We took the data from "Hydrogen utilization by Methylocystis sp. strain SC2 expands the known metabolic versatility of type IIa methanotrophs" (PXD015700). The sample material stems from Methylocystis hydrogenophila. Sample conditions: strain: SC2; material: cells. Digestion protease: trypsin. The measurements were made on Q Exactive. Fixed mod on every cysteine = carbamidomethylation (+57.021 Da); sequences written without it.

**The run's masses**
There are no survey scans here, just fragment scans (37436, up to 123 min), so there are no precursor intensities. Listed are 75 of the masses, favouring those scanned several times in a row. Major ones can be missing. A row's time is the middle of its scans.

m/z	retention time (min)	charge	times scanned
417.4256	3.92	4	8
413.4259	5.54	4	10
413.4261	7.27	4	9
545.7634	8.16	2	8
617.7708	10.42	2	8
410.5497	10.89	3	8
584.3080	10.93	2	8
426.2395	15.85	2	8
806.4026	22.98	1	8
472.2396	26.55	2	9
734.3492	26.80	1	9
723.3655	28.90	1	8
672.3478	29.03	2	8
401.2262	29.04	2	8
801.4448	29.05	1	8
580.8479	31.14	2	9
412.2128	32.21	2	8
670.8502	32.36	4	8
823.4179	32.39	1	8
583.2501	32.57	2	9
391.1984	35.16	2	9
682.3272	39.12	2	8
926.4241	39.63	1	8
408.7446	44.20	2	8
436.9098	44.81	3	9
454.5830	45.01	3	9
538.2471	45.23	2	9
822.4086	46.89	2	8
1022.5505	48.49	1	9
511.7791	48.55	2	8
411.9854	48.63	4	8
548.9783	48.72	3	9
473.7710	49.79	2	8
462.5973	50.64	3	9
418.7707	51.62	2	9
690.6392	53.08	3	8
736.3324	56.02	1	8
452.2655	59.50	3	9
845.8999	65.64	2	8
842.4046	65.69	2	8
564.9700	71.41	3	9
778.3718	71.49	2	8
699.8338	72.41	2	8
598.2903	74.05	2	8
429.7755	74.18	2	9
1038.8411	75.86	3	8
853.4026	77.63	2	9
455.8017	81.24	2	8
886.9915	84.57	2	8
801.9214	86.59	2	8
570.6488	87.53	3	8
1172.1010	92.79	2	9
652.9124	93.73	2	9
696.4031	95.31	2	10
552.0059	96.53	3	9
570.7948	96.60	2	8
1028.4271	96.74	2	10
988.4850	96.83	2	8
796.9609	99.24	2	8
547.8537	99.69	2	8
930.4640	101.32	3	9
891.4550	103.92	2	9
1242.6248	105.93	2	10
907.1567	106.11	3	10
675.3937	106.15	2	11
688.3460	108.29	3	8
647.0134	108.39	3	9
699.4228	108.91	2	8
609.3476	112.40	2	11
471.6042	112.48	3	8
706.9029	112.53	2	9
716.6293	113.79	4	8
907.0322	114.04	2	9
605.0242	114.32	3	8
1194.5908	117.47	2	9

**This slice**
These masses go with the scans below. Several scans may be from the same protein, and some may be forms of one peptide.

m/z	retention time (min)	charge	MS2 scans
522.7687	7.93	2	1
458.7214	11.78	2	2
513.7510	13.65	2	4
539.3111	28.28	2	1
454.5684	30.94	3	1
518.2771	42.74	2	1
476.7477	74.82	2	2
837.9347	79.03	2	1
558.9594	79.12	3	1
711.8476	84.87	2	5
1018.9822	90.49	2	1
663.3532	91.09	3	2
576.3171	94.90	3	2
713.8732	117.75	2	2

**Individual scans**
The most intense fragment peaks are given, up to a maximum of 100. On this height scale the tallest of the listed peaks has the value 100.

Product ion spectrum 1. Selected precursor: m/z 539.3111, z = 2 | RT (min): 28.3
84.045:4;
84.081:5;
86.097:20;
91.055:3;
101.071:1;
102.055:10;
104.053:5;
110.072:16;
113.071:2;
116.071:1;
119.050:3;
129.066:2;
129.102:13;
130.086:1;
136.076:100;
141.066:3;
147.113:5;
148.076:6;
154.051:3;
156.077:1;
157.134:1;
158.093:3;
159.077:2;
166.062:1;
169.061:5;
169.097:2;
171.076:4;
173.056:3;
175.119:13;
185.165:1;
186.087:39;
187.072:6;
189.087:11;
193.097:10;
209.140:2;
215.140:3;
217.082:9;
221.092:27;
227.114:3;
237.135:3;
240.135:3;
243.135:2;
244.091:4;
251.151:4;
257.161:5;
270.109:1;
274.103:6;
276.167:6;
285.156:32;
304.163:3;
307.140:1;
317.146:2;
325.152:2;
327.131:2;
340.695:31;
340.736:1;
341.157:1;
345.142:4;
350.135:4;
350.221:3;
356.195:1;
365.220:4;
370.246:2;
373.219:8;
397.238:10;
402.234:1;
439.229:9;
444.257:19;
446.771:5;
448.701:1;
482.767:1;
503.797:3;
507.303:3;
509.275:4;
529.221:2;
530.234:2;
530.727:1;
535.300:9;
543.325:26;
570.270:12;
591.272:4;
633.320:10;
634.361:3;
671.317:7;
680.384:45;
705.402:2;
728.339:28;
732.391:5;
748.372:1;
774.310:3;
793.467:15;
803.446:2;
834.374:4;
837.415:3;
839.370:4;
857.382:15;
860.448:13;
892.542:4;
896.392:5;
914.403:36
Fragment assignments:
* 175.119 = y1
* 276.167 = y2
* 373.219 = y3
* 444.257 = y4
* 543.325 = y5
* 680.384 = y6
* 340.695 = y6^2
* 793.467 = y7
* 397.238 = y7^2
* 892.542 = y8
* 446.771 = y8^2
* 503.797 = y9^2
* 186.087 = b2
* 285.156 = b3
* 535.300 = b5
* 634.361 = b6
* 705.402 = b7
* 356.195 = y3-NH3
* 169.061 = b2-NH3
* 158.093 = a2
* 257.161 = a3
* 507.303 = a5
* 350.221 = int VIH
* 86.097 = immonium L/I
* 110.072 = immonium H
Sequence: ANVIHVAPTR
Certainty: 99%
Protein: ABC transporter substrate-binding protein (F7D13_14920, A0ABX6EKA5, Methylocystis rosea)

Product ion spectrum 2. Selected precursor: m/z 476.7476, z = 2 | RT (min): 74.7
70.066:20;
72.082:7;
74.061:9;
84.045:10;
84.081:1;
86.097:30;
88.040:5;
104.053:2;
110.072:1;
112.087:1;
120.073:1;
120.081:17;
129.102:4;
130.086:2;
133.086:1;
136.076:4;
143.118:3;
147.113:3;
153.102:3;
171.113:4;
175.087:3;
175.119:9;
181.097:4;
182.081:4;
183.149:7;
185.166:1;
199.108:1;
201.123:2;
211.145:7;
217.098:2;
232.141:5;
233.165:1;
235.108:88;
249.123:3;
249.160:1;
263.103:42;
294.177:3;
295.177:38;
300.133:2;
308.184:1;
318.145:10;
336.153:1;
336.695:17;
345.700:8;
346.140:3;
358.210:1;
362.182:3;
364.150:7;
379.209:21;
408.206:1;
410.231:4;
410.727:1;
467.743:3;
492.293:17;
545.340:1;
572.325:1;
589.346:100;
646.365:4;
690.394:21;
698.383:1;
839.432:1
Fragment assignments:
* 175.119 = y1
* 232.141 = y2
* 379.209 = y3
* 492.293 = y4
* 589.346 = y5
* 295.177 = y5^2
* 690.394 = y6
* 345.700 = y6^2
* 263.103 = b2
* 364.150 = b3
* 362.182 = y3-NH3
* 572.325 = y5-NH3
* 336.695 = y6-H2O^2
* 410.231 = y7-H2O^2
* 346.140 = b3-H2O
* 88.040 = a1
* 235.108 = a2
* 336.153 = a3
* 467.743 = precursor-H2O^2
* 171.113 = int TP-CO
* 181.097 = int TP-H2O
* 183.149 = int PL-CO
* 199.108 = int TP
* 211.145 = int PL
* 249.123 = int FT
* 358.210 = int PLF
* 70.066 = immonium P
* 74.061 = immonium T
* 86.097 = immonium L/I
* 112.087 = immonium R-NH3
* 120.081 = immonium F
Sequence: DFTPLFGR
Certainty: 65%
Also possible: DFTPIFGR (35%)
Protein: Glycosyltransferase family 8 protein (F7D13_14420, A0ABX6EKU6, Methylocystis rosea)

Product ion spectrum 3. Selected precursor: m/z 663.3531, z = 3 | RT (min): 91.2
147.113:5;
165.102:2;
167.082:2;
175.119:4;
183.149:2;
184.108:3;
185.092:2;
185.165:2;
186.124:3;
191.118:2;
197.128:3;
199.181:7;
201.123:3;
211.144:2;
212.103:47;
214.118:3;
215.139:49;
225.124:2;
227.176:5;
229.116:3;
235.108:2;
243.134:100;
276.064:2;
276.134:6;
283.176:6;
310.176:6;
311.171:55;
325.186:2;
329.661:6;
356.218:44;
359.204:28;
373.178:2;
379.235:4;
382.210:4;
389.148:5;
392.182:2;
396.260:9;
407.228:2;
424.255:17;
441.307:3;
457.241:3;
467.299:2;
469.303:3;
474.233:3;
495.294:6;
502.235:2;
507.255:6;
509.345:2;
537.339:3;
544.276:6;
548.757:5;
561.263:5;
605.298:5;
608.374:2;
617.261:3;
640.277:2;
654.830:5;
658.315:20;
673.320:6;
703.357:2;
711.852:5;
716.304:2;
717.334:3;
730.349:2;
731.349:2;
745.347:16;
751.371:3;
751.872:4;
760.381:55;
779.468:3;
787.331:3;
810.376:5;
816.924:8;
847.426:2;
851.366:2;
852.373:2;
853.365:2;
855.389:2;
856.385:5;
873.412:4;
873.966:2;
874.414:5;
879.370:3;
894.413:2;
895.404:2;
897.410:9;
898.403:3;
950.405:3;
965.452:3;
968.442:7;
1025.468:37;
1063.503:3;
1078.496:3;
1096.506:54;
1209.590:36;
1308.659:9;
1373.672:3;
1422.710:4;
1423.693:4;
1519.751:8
Fragment assignments:
* 147.113 = y1
* 310.176 = y2
* 457.241 = y3
* 544.276 = y4
* 673.320 = y5
* 810.376 = y6
* 897.410 = y7
* 968.442 = y8
* 1025.468 = y9
* 1096.506 = y10
* 548.757 = y10^2
* 1209.590 = y11
* 605.298 = y11^2
* 1308.659 = y12
* 654.830 = y12^2
* 1422.710 = y13
* 711.852 = y13^2
* 1519.751 = y14
* 760.381 = y14^2
* 816.924 = y15^2
* 243.134 = b2
* 356.218 = b3
* 469.303 = b4
* 779.468 = b7
* 1078.496 = y10-H2O
* 751.371 = y14-H2O^2
* 751.872 = y14-NH3^2
* 225.124 = b2-H2O
* 215.139 = a2
* 441.307 = a4
* 183.149 = int LP-CO
* 184.108 = int PN-CO
* 186.124 = int NV-CO
* 199.181 = int LL-CO
* 211.144 = int LP
* 212.103 = int PN
* 214.118 = int NV
* 227.176 = int LL
* 235.108 = int SF
* 311.171 = int PNV
* 325.186 = int LPN
* 424.255 = int LPNV
* 495.294 = int PNVIA
Sequence: IELLPNVIAGASHESFYK
Certainty: 99%
Protein: Glycosyltransferase family 8 protein (F7D13_14420, A0ABX6EKU6, Methylocystis rosea)

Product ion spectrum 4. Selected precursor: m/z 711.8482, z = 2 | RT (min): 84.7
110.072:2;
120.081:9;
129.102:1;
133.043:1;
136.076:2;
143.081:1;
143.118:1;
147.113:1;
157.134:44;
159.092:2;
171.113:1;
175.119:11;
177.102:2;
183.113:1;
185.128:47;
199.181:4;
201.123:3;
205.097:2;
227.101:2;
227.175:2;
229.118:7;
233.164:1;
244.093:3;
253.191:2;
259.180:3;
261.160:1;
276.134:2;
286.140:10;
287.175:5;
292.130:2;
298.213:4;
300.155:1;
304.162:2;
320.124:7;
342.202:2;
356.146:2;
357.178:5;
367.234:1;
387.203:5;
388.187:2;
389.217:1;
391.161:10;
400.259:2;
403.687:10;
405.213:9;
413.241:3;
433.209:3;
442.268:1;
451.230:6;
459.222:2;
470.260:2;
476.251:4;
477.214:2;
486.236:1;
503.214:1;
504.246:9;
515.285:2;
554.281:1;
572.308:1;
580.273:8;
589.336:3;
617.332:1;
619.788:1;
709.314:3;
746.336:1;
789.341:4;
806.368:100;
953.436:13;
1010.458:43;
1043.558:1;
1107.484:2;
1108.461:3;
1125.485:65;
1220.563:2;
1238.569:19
Fragment assignments:
* 175.119 = y1
* 304.162 = y2
* 451.230 = y3
* 580.273 = y4
* 709.314 = y5
* 806.368 = y6
* 403.687 = y6^2
* 953.436 = y7
* 1010.458 = y8
* 1125.485 = y9
* 1238.569 = y10
* 619.788 = y10^2
* 185.128 = b2
* 298.213 = b3
* 413.241 = b4
* 470.260 = b5
* 617.332 = b6
* 789.341 = y6-NH3
* 1107.484 = y9-H2O
* 1108.461 = y9-NH3
* 1220.563 = y10-H2O
* 157.134 = a2
* 442.268 = a5
* 589.336 = a6
* 177.102 = int GF-CO
* 199.181 = int LI-CO
* 201.123 = int ID-CO
* 205.097 = int GF
* 227.101 = int PE
* 227.175 = int LI
* 229.118 = int ID
* 286.140 = int IDG
* 320.124 = int DGF
* 342.202 = int LID
* 356.146 = int PEE
* 433.209 = int IDGF
* 503.214 = int FPEE
* 120.081 = immonium F
Sequence: ALIDGFPEEFER
Certainty: 99%
Protein: Uncharacterized protein (F7D13_00455, A0ABX6ECF8, Methylocystis rosea)

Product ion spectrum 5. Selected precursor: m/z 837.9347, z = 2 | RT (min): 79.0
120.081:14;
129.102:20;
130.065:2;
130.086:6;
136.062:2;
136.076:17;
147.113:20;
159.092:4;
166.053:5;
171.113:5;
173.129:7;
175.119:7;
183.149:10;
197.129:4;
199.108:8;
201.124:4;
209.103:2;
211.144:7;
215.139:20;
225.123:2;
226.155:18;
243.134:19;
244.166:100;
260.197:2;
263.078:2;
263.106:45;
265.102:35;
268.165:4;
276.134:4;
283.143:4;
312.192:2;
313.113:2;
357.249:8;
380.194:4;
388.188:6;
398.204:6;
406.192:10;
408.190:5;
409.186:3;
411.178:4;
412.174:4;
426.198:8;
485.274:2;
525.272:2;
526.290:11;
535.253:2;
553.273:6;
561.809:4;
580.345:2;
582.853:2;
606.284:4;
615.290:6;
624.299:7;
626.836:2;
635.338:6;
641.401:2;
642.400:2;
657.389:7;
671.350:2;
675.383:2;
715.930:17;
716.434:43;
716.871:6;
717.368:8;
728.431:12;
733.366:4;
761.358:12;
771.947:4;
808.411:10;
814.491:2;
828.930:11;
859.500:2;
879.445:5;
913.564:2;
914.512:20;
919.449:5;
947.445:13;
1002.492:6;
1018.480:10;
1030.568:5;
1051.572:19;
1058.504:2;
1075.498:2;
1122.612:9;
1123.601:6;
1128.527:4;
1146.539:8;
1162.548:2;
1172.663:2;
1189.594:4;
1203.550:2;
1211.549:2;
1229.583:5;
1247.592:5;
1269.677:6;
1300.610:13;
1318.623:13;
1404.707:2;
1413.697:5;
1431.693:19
Fragment assignments:
* 147.113 = y1
* 244.166 = y2
* 357.249 = y3
* 657.389 = y7
* 728.431 = y8
* 914.512 = y9
* 1051.572 = y10
* 526.290 = y10^2
* 1122.612 = y11
* 561.809 = y11^2
* 1269.677 = y12
* 635.338 = y12^2
* 716.871 = y13^2
* 243.134 = b2
* 406.192 = b3
* 553.273 = b4
* 624.299 = b5
* 761.358 = b6
* 947.445 = b7
* 1018.480 = b8
* 1075.498 = b9
* 1146.539 = b10
* 1247.592 = b11
* 1318.623 = b12
* 1431.693 = b13
* 129.102 = y1-H2O
* 130.086 = y1-NH3
* 226.155 = y2-H2O
* 626.836 = y12-NH3^2
* 225.123 = b2-H2O
* 388.188 = b3-H2O
* 535.253 = b4-H2O
* 606.284 = b5-H2O
* 1128.527 = b10-H2O
* 1229.583 = b11-H2O
* 615.290 = b11-H2O^2
* 1300.610 = b12-H2O
* 1413.697 = b13-H2O
* 215.139 = a2
* 525.272 = a4
* 733.366 = a6
* 919.449 = a7
* 828.930 = precursor-H2O^2
* 183.149 = int LP-CO
* 209.103 = int AH
* 211.144 = int LP
* 120.081 = immonium F
* 136.076 = immonium Y
* 159.092 = immonium W
* 717.368 = y13^2 M+1
Sequence: EIYFAHWAGATALPK
Certainty: 99%
Protein: Glycosyltransferase family 8 protein (F7D13_14420, A0ABX6EKU6, Methylocystis rosea)

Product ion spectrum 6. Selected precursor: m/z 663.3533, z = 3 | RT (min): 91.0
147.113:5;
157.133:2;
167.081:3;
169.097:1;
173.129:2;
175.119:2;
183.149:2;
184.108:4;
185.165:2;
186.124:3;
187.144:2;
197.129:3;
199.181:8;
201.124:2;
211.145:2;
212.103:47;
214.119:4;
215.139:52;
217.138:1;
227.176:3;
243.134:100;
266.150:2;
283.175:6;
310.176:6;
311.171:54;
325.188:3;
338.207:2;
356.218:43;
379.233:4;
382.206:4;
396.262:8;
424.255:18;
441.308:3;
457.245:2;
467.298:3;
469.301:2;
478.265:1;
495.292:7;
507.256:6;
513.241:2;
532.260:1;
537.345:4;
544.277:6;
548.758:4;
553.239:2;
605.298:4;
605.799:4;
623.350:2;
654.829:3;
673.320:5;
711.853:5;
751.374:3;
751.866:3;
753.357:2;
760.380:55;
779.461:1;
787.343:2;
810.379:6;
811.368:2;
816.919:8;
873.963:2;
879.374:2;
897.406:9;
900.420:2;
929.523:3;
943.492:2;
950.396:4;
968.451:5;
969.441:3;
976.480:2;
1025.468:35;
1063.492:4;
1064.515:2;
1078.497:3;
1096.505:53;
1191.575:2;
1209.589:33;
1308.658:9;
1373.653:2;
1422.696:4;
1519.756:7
The same precursor as scan 3 and at about the same time. Recurring here: that scan's y11^2, y12, y12^2, y13, y13^2, y14, y14^2 and y15^2.
Fragment assignments:
* 147.113 = y1
* 310.176 = y2
* 457.245 = y3
* 544.277 = y4
* 673.320 = y5
* 810.379 = y6
* 897.406 = y7
* 968.451 = y8
* 1025.468 = y9
* 513.241 = y9^2
* 1096.505 = y10
* 548.758 = y10^2
* 1209.589 = y11
* 605.298 = y11^2
* 1308.658 = y12
* 654.829 = y12^2
* 1422.696 = y13
* 711.853 = y13^2
* 1519.756 = y14
* 760.380 = y14^2
* 816.919 = y15^2
* 243.134 = b2
* 356.218 = b3
* 469.301 = b4
* 779.461 = b7
* 1078.497 = y10-H2O
* 1191.575 = y11-H2O
* 751.374 = y14-H2O^2
* 751.866 = y14-NH3^2
* 338.207 = b3-H2O
* 215.139 = a2
* 441.308 = a4
* 183.149 = int LP-CO
* 184.108 = int PN-CO
* 186.124 = int NV-CO
* 199.181 = int LL-CO
* 211.145 = int LP
* 212.103 = int PN
* 214.119 = int NV
* 227.176 = int LL
* 311.171 = int PNV
* 325.188 = int LPN
* 424.255 = int LPNV
* 495.292 = int PNVIA
* 605.799 = y11^2 M+1
Sequence: IELLPNVIAGASHESFYK
Certainty: 99%
Protein: Glycosyltransferase family 8 protein (F7D13_14420, A0ABX6EKU6, Methylocystis rosea)

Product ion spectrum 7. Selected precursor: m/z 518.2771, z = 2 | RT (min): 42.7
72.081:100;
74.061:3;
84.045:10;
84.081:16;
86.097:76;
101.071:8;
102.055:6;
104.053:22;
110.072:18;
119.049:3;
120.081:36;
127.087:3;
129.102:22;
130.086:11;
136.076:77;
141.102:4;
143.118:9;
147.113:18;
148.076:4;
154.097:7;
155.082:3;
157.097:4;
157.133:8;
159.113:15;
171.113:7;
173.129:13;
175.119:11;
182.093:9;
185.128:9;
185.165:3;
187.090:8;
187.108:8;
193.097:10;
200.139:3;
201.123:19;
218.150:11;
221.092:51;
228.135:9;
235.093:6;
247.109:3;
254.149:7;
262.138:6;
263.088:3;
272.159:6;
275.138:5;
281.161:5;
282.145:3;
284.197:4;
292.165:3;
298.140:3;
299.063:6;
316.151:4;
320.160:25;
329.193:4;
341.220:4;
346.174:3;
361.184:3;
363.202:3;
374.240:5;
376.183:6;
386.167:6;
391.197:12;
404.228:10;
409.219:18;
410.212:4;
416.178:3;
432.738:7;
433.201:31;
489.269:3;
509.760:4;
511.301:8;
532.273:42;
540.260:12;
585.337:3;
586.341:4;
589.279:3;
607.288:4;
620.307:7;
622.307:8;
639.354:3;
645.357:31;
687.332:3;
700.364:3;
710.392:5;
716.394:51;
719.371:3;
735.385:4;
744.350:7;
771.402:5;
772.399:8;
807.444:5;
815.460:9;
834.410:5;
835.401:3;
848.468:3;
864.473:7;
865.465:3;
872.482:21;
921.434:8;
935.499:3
Fragment assignments:
* 147.113 = y1
* 262.138 = y2
* 376.183 = y3
* 433.201 = y4
* 532.273 = y5
* 645.357 = y6
* 716.394 = y7
* 815.460 = y8
* 872.482 = y9
* 221.092 = b2
* 320.160 = b3
* 391.197 = b4
* 129.102 = y1-H2O
* 130.086 = y1-NH3
* 416.178 = y4-NH3
* 585.337 = b6-H2O
* 193.097 = a2
* 292.165 = a3
* 363.202 = a4
* 509.760 = precursor-NH3^2
* 143.118 = int VA-CO
* 157.097 = int GV
* 157.133 = int AI-CO
* 171.113 = int VA
* 185.128 = int AI
* 228.135 = int GVA
* 284.197 = int VAI
* 341.220 = int GVAI
* 386.167 = int VGND
* 72.081 = immonium V
* 84.081 = immonium K-NH3
* 86.097 = immonium L/I
* 136.076 = immonium Y
Sequence: YGVAIVGNDK
Certainty: 99%
Protein: Glycosyltransferase family 8 protein (F7D13_14420, A0ABX6EKU6, Methylocystis rosea)
Probable co-eluting peptide: ISDVMGDVAK/2 at m/z 517.76, with b2 201.123, y2 218.150, b3 316.151, y5 489.269, y6 620.307, y7 719.371, y9 921.434

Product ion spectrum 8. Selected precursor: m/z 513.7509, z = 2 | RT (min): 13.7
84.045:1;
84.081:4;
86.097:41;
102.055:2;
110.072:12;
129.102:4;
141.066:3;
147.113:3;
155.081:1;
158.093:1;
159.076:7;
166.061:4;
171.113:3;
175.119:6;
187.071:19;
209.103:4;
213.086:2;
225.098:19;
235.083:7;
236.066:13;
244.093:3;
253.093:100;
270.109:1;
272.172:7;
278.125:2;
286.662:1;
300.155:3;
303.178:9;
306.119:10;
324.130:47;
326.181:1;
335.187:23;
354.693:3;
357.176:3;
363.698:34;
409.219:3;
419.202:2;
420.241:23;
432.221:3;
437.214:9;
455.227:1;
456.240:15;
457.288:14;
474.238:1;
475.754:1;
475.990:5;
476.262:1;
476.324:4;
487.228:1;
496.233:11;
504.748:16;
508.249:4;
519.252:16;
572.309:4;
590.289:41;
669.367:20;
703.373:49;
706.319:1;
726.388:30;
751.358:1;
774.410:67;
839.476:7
Fragment assignments:
* 175.119 = y1
* 303.178 = y3
* 432.221 = y4
* 519.252 = y5
* 590.289 = y6
* 703.373 = y7
* 774.410 = y8
* 456.240 = y9^2
* 253.093 = b2
* 324.130 = b3
* 437.214 = b4
* 508.249 = b5
* 158.093 = y1-NH3
* 235.083 = b2-H2O
* 306.119 = b3-H2O
* 419.202 = b4-H2O
* 706.319 = b7-H2O
* 225.098 = a2
* 409.219 = a4
* 504.748 = precursor-H2O^2
* 141.066 = int AS-H2O
* 159.076 = int AS
* 209.103 = int HA
* 84.045 = immonium E-H2O
* 86.097 = immonium L/I
* 102.055 = immonium E
* 110.072 = immonium H
Sequence: DHALASEAGR
Certainty: 99%
Protein: General stress protein (EHO51_14410, A0A3G8M9A6, Methylocystis rosea)

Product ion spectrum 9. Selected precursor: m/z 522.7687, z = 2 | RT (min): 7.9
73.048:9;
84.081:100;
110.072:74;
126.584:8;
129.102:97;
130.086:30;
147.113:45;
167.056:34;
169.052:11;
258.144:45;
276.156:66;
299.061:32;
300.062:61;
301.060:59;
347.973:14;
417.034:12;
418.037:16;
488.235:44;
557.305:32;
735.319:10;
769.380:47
Fragment assignments:
* 147.113 = y1
* 276.156 = y2
* 488.235 = y4
* 557.305 = b6
* 769.380 = b8
* 129.102 = y1-H2O
* 130.086 = y1-NH3
* 258.144 = y2-H2O
* 84.081 = immonium K-NH3
Sequence: KGGQSVPDEK
Certainty: 85%
Protein: General stress protein (EHO51_14410, A0A3G8M9A6, Methylocystis rosea)

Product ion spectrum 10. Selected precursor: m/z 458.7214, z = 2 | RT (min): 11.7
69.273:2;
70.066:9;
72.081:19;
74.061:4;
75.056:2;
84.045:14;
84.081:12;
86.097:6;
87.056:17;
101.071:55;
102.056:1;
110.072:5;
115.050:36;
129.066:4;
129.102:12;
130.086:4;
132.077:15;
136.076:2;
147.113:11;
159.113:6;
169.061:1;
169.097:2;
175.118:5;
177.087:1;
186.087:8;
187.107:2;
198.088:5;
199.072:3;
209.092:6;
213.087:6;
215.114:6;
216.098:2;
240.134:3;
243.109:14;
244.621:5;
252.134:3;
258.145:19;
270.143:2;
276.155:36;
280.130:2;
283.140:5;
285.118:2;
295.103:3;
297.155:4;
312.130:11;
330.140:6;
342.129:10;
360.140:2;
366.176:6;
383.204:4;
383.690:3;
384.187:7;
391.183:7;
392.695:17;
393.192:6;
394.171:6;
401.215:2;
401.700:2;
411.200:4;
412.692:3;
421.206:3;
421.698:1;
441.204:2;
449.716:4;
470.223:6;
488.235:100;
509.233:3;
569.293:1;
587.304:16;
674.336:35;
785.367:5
Against scan 9, the neutral mass is about 128.09 Da lighter. The peaks in common include that scan's y1, y2 and y4.
Fragment assignments:
* 147.113 = y1
* 276.155 = y2
* 391.183 = y3
* 488.235 = y4
* 244.621 = y4^2
* 587.304 = y5
* 674.336 = y6
* 401.700 = y7^2
* 115.050 = b2
* 243.109 = b3
* 330.140 = b4
* 129.102 = y1-H2O
* 130.086 = y1-NH3
* 258.145 = y2-H2O
* 470.223 = y4-H2O
* 569.293 = y5-H2O
* 785.367 = y7-NH3
* 392.695 = y7-H2O^2
* 393.192 = y7-NH3^2
* 421.206 = y8-H2O^2
* 421.698 = y8-NH3^2
* 312.130 = b4-H2O
* 411.200 = b5-H2O
* 509.233 = b6-NH3
* 87.056 = a2
* 215.114 = a3
* 449.716 = precursor-H2O^2
* 159.113 = int SV-CO
* 169.097 = int SV-H2O
* 186.087 = int GQ
* 187.107 = int SV
* 198.088 = int QS-H2O
* 213.087 = int PD
* 216.098 = int QS
* 342.129 = int PDE
* 70.066 = immonium P
* 72.081 = immonium V
* 84.045 = immonium E-H2O
* 84.081 = immonium K-NH3
* 101.071 = immonium Q
* 102.056 = immonium E
Sequence: GGQSVPDEK
Certainty: 99%
Protein: General stress protein (EHO51_14410, A0A3G8M9A6, Methylocystis rosea)

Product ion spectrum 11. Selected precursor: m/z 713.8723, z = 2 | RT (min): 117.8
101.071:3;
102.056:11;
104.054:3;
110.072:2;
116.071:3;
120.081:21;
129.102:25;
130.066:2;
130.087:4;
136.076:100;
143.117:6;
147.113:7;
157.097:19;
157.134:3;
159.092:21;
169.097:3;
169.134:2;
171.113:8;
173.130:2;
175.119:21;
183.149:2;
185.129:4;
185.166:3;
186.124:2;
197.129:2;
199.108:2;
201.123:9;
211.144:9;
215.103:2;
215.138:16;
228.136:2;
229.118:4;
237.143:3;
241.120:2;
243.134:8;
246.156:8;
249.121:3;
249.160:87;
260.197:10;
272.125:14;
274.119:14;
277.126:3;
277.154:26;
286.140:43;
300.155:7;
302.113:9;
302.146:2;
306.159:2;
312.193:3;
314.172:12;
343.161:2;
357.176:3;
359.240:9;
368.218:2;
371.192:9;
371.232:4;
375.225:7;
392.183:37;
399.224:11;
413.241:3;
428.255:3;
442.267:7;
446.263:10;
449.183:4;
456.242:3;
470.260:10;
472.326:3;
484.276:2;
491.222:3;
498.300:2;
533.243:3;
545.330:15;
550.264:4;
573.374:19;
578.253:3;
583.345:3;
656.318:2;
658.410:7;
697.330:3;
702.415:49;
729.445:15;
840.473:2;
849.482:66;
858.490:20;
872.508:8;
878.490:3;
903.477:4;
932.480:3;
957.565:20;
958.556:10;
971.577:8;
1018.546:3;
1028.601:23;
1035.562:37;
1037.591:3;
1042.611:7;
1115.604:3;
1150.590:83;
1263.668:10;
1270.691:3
Fragment assignments:
* 175.119 = y1
* 246.156 = y2
* 359.240 = y3
* 472.326 = y4
* 573.374 = y5
* 702.415 = y6
* 849.482 = y7
* 1035.562 = y8
* 1150.590 = y9
* 1263.668 = y10
* 277.154 = b2
* 392.183 = b3
* 249.160 = a2
* 157.134 = int LA-CO
* 185.129 = int LA
* 197.129 = int TI-H2O
* 201.123 = int LD-CO
* 215.138 = int TI
* 229.118 = int LD
* 274.119 = int DW-CO
* 302.113 = int DW
* 449.183 = int DWF
* 102.056 = immonium E
* 120.081 = immonium F
* 136.076 = immonium Y
* 159.092 = immonium W
Sequence: YLDWFETILAR
Certainty: 99%
Protein: Glutathione S-transferase (F7D13_13665, A0ABX6EM43, Methylocystis rosea)

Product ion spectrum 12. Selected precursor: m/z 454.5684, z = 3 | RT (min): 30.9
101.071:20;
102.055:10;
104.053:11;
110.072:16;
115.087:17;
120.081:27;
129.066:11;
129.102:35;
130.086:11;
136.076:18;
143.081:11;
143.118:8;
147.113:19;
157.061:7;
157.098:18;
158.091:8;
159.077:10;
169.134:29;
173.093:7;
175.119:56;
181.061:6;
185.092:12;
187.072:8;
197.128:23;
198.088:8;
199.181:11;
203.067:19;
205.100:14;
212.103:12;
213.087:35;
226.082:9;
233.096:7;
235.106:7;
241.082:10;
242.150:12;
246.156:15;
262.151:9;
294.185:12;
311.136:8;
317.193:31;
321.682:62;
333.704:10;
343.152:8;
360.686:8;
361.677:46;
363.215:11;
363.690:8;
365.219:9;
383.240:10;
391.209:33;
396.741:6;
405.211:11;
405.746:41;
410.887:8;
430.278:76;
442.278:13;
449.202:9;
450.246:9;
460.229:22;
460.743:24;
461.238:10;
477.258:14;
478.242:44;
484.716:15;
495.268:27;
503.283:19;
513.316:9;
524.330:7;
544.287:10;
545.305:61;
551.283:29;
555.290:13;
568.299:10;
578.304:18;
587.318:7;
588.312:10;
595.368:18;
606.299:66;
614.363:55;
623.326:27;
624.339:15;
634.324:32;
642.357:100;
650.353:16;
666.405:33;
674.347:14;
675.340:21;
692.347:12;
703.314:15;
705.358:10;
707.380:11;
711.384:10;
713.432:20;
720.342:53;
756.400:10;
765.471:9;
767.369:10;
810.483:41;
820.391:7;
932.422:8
Fragment assignments:
* 175.119 = y1
* 246.156 = y2
* 317.193 = y3
* 430.278 = y4
* 545.305 = y5
* 642.357 = y6
* 321.682 = y6^2
* 756.400 = y7
* 391.209 = b3
* 478.242 = b4
* 606.299 = b5
* 720.342 = b6
* 932.422 = b8
* 158.091 = y1-NH3
* 460.229 = b4-H2O
* 703.314 = b6-NH3
* 363.215 = a3
* 450.246 = a4
* 578.304 = a5
* 692.347 = a6
* 101.071 = immonium Q
* 120.081 = immonium F
Sequence: RSFSQNPDLAAR
Certainty: 99%
Protein: General stress protein (EHO51_14410, A0A3G8M9A6, Methylocystis rosea)

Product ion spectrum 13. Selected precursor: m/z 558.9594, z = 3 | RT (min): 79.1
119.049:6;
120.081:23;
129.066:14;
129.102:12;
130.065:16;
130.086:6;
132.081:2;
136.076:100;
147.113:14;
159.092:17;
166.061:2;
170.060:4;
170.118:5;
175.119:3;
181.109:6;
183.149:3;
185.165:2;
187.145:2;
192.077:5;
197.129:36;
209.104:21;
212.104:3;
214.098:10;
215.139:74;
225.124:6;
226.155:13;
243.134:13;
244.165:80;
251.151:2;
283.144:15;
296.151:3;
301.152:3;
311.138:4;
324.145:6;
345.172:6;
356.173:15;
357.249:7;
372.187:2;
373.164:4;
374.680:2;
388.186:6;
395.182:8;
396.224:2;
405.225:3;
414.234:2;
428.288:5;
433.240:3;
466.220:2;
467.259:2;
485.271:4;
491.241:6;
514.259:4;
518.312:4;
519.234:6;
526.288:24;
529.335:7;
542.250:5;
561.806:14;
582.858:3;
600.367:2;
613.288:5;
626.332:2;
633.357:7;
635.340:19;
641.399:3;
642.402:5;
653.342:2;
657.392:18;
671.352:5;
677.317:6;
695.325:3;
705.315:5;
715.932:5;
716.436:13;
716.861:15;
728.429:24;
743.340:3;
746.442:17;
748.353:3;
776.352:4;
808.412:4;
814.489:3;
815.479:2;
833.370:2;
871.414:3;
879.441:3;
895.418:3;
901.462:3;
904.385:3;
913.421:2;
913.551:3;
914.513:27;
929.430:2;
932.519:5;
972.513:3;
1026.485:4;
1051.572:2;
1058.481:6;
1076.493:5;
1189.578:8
Same neutral mass as scan 5, in a different charge state and at about the same time. Recurring here: scan 5's y3, y7, y8, y9, y10, y10^2, y11^2 and y12^2.
Fragment assignments:
* 147.113 = y1
* 244.165 = y2
* 357.249 = y3
* 428.288 = y4
* 529.335 = y5
* 600.367 = y6
* 657.392 = y7
* 728.429 = y8
* 914.513 = y9
* 1051.572 = y10
* 526.288 = y10^2
* 561.806 = y11^2
* 635.340 = y12^2
* 243.134 = b2
* 129.102 = y1-H2O
* 130.086 = y1-NH3
* 226.155 = y2-H2O
* 626.332 = y12-H2O^2
* 225.124 = b2-H2O
* 388.186 = b3-H2O
* 929.430 = b7-H2O
* 215.139 = a2
* 129.066 = int AG
* 181.109 = int AH-CO
* 209.104 = int AH
* 283.144 = int YF-CO
* 296.151 = int HW-CO
* 301.152 = int AGAT
* 311.138 = int YF
* 324.145 = int HW
* 356.173 = int FAH
* 395.182 = int AHW
* 466.220 = int AHWA
* 519.234 = int YFAH
* 542.250 = int FAHW
* 120.081 = immonium F
* 136.076 = immonium Y
* 159.092 = immonium W
Sequence: EIYFAHWAGATALPK
Certainty: 99%
Protein: Glycosyltransferase family 8 protein (F7D13_14420, A0ABX6EKU6, Methylocystis rosea)

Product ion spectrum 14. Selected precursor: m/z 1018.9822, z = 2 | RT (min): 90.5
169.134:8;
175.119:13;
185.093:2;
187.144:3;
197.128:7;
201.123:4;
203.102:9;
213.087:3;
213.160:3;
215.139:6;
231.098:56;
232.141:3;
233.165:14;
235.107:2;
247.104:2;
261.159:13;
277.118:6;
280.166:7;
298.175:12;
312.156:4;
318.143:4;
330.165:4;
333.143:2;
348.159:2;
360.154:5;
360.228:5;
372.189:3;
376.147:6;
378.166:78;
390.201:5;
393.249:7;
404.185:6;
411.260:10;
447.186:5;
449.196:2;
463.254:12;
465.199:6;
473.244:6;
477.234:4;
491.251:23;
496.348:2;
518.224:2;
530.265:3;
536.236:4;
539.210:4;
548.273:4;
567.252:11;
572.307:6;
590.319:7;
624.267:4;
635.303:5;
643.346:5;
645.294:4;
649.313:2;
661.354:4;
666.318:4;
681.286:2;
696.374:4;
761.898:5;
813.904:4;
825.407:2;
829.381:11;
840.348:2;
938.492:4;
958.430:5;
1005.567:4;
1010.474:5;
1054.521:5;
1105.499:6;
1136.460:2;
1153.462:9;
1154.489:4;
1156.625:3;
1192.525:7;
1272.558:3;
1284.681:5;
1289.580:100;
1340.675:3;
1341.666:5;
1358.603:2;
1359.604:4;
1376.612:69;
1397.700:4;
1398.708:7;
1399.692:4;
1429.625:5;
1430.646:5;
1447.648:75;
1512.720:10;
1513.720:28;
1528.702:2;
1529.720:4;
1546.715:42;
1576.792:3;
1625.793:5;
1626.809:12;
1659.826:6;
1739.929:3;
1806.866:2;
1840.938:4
Fragment assignments:
* 175.119 = y1
* 404.185 = y3
* 567.252 = y4
* 666.318 = y5
* 829.381 = y6
* 958.430 = y7
* 1105.499 = y8
* 1192.525 = y9
* 1289.580 = y10
* 645.294 = y10^2
* 1376.612 = y11
* 1447.648 = y12
* 1546.715 = y13
* 1806.866 = y15
* 231.098 = b2
* 378.166 = b3
* 491.251 = b4
* 590.319 = b5
* 661.354 = b6
* 1272.558 = y10-NH3
* 1358.603 = y11-H2O
* 1528.702 = y13-H2O
* 213.087 = b2-H2O
* 360.154 = b3-H2O
* 473.244 = b4-H2O
* 572.307 = b5-H2O
* 643.346 = b6-H2O
* 203.102 = a2
* 463.254 = a4
* 1010.474 = precursor-NH3^2
* 185.093 = int SP
* 213.160 = int IV
* 233.165 = int FI-CO
* 235.107 = int SF
* 261.159 = int FI
* 277.118 = int EF
* 360.228 = int FIV
* 372.189 = int EFI-H2O
* 390.201 = int EFI
* 624.267 = int PSFEY
Sequence: TEFIVASPSFEYVYNDR
Certainty: 99%
Protein: Glycosyltransferase family 8 protein (F7D13_14420, A0ABX6EKU6, Methylocystis rosea)

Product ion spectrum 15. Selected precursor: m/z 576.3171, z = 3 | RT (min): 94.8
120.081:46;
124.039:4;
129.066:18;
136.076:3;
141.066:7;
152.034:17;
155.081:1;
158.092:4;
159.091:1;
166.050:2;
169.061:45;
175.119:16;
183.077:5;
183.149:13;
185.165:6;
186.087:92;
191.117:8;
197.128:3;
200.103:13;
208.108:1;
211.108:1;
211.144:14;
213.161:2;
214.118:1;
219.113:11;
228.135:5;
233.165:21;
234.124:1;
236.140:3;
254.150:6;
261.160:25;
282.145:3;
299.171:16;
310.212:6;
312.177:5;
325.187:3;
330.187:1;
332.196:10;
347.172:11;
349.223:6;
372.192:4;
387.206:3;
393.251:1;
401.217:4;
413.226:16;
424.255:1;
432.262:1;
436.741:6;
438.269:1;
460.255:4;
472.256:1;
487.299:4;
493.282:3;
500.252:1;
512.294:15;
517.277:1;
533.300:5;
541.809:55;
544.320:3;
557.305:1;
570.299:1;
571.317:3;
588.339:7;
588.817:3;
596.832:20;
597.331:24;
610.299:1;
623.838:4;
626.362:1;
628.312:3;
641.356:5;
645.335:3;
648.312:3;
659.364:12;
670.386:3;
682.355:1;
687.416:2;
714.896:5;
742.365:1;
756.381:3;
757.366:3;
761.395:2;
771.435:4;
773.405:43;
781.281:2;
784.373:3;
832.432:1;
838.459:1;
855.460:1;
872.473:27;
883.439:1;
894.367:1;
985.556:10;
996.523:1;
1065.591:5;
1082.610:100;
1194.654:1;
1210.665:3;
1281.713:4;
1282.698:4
Fragment assignments:
* 175.119 = y1
* 312.177 = y2
* 413.226 = y3
* 512.294 = y4
* 659.364 = y5
* 330.187 = y5^2
* 773.405 = y6
* 387.206 = y6^2
* 872.473 = y7
* 436.741 = y7^2
* 985.556 = y8
* 493.282 = y8^2
* 1082.610 = y9
* 541.809 = y9^2
* 1210.665 = y10
* 1281.713 = y11
* 641.356 = y11^2
* 714.896 = y12^2
* 771.435 = y13^2
* 186.087 = b2
* 299.171 = b3
* 517.277 = b5
* 645.335 = b6
* 756.381 = y6-NH3
* 1065.591 = y9-NH3
* 533.300 = y9-NH3^2
* 596.832 = y10-H2O^2
* 597.331 = y10-NH3^2
* 169.061 = b2-NH3
* 282.145 = b3-NH3
* 500.252 = b5-NH3
* 628.312 = b6-NH3
* 158.092 = a2
* 183.149 = int PL-CO
* 185.165 = int LV-CO
* 191.117 = int FA-CO
* 200.103 = int AQ
* 211.144 = int PL
* 213.161 = int LV
* 214.118 = int VN
* 219.113 = int FA
* 233.165 = int LF-CO
* 261.160 = int LF
* 310.212 = int PLV
* 332.196 = int LFA
* 347.172 = int FAQ
* 424.255 = int PLVN
* 438.269 = int QPLV
* 460.255 = int QLFA
* 120.081 = immonium F
Sequence: GQLFAQPLVNFVTHR
Certainty: 99%
Protein: Glycosyltransferase family 8 protein (F7D13_14420, A0ABX6EKU6, Methylocystis rosea)

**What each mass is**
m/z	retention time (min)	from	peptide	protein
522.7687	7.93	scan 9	KGGQSVPDEK	General stress protein (A0A3G8M9A6)
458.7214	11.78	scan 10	GGQSVPDEK	General stress protein (A0A3G8M9A6)
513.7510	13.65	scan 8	DHALASEAGR	General stress protein (A0A3G8M9A6)
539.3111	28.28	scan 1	ANVIHVAPTR	ABC transporter substrate-binding protein (A0ABX6EKA5)
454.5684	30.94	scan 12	RSFSQNPDLAAR	General stress protein (A0A3G8M9A6)
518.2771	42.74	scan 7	YGVAIVGNDK	Glycosyltransferase family 8 protein (A0ABX6EKU6)
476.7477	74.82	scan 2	DFTPLFGR (I or L uncertain)	Glycosyltransferase family 8 protein (A0ABX6EKU6)
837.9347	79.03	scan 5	EIYFAHWAGATALPK	Glycosyltransferase family 8 protein (A0ABX6EKU6)
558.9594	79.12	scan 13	EIYFAHWAGATALPK	Glycosyltransferase family 8 protein (A0ABX6EKU6)
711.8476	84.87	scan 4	ALIDGFPEEFER	Uncharacterized protein (A0ABX6ECF8)
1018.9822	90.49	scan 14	TEFIVASPSFEYVYNDR	Glycosyltransferase family 8 protein (A0ABX6EKU6)
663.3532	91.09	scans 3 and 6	IELLPNVIAGASHESFYK	Glycosyltransferase family 8 protein (A0ABX6EKU6)
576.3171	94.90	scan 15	GQLFAQPLVNFVTHR	Glycosyltransferase family 8 protein (A0ABX6EKU6)
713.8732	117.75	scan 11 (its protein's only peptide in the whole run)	YLDWFETILAR	Glutathione S-transferase (A0ABX6EM43) (rests on one peptide)

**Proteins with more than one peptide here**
- Scans 2, 3, 5, 6, 7, 13, 14 and 15: 6 peptides of Glycosyltransferase family 8 protein (F7D13_14420, A0ABX6EKU6, Methylocystis rosea). These scans cover residues 47-56, 152-159, 165-181, 229-243, 248-265 and 283-297 of its 318 residues.
- Scans 8, 9, 10 and 12: 4 peptides of General stress protein (EHO51_14410, A0A3G8M9A6, Methylocystis rosea). These scans cover residues 25-46 and 65-74 of its 92 residues.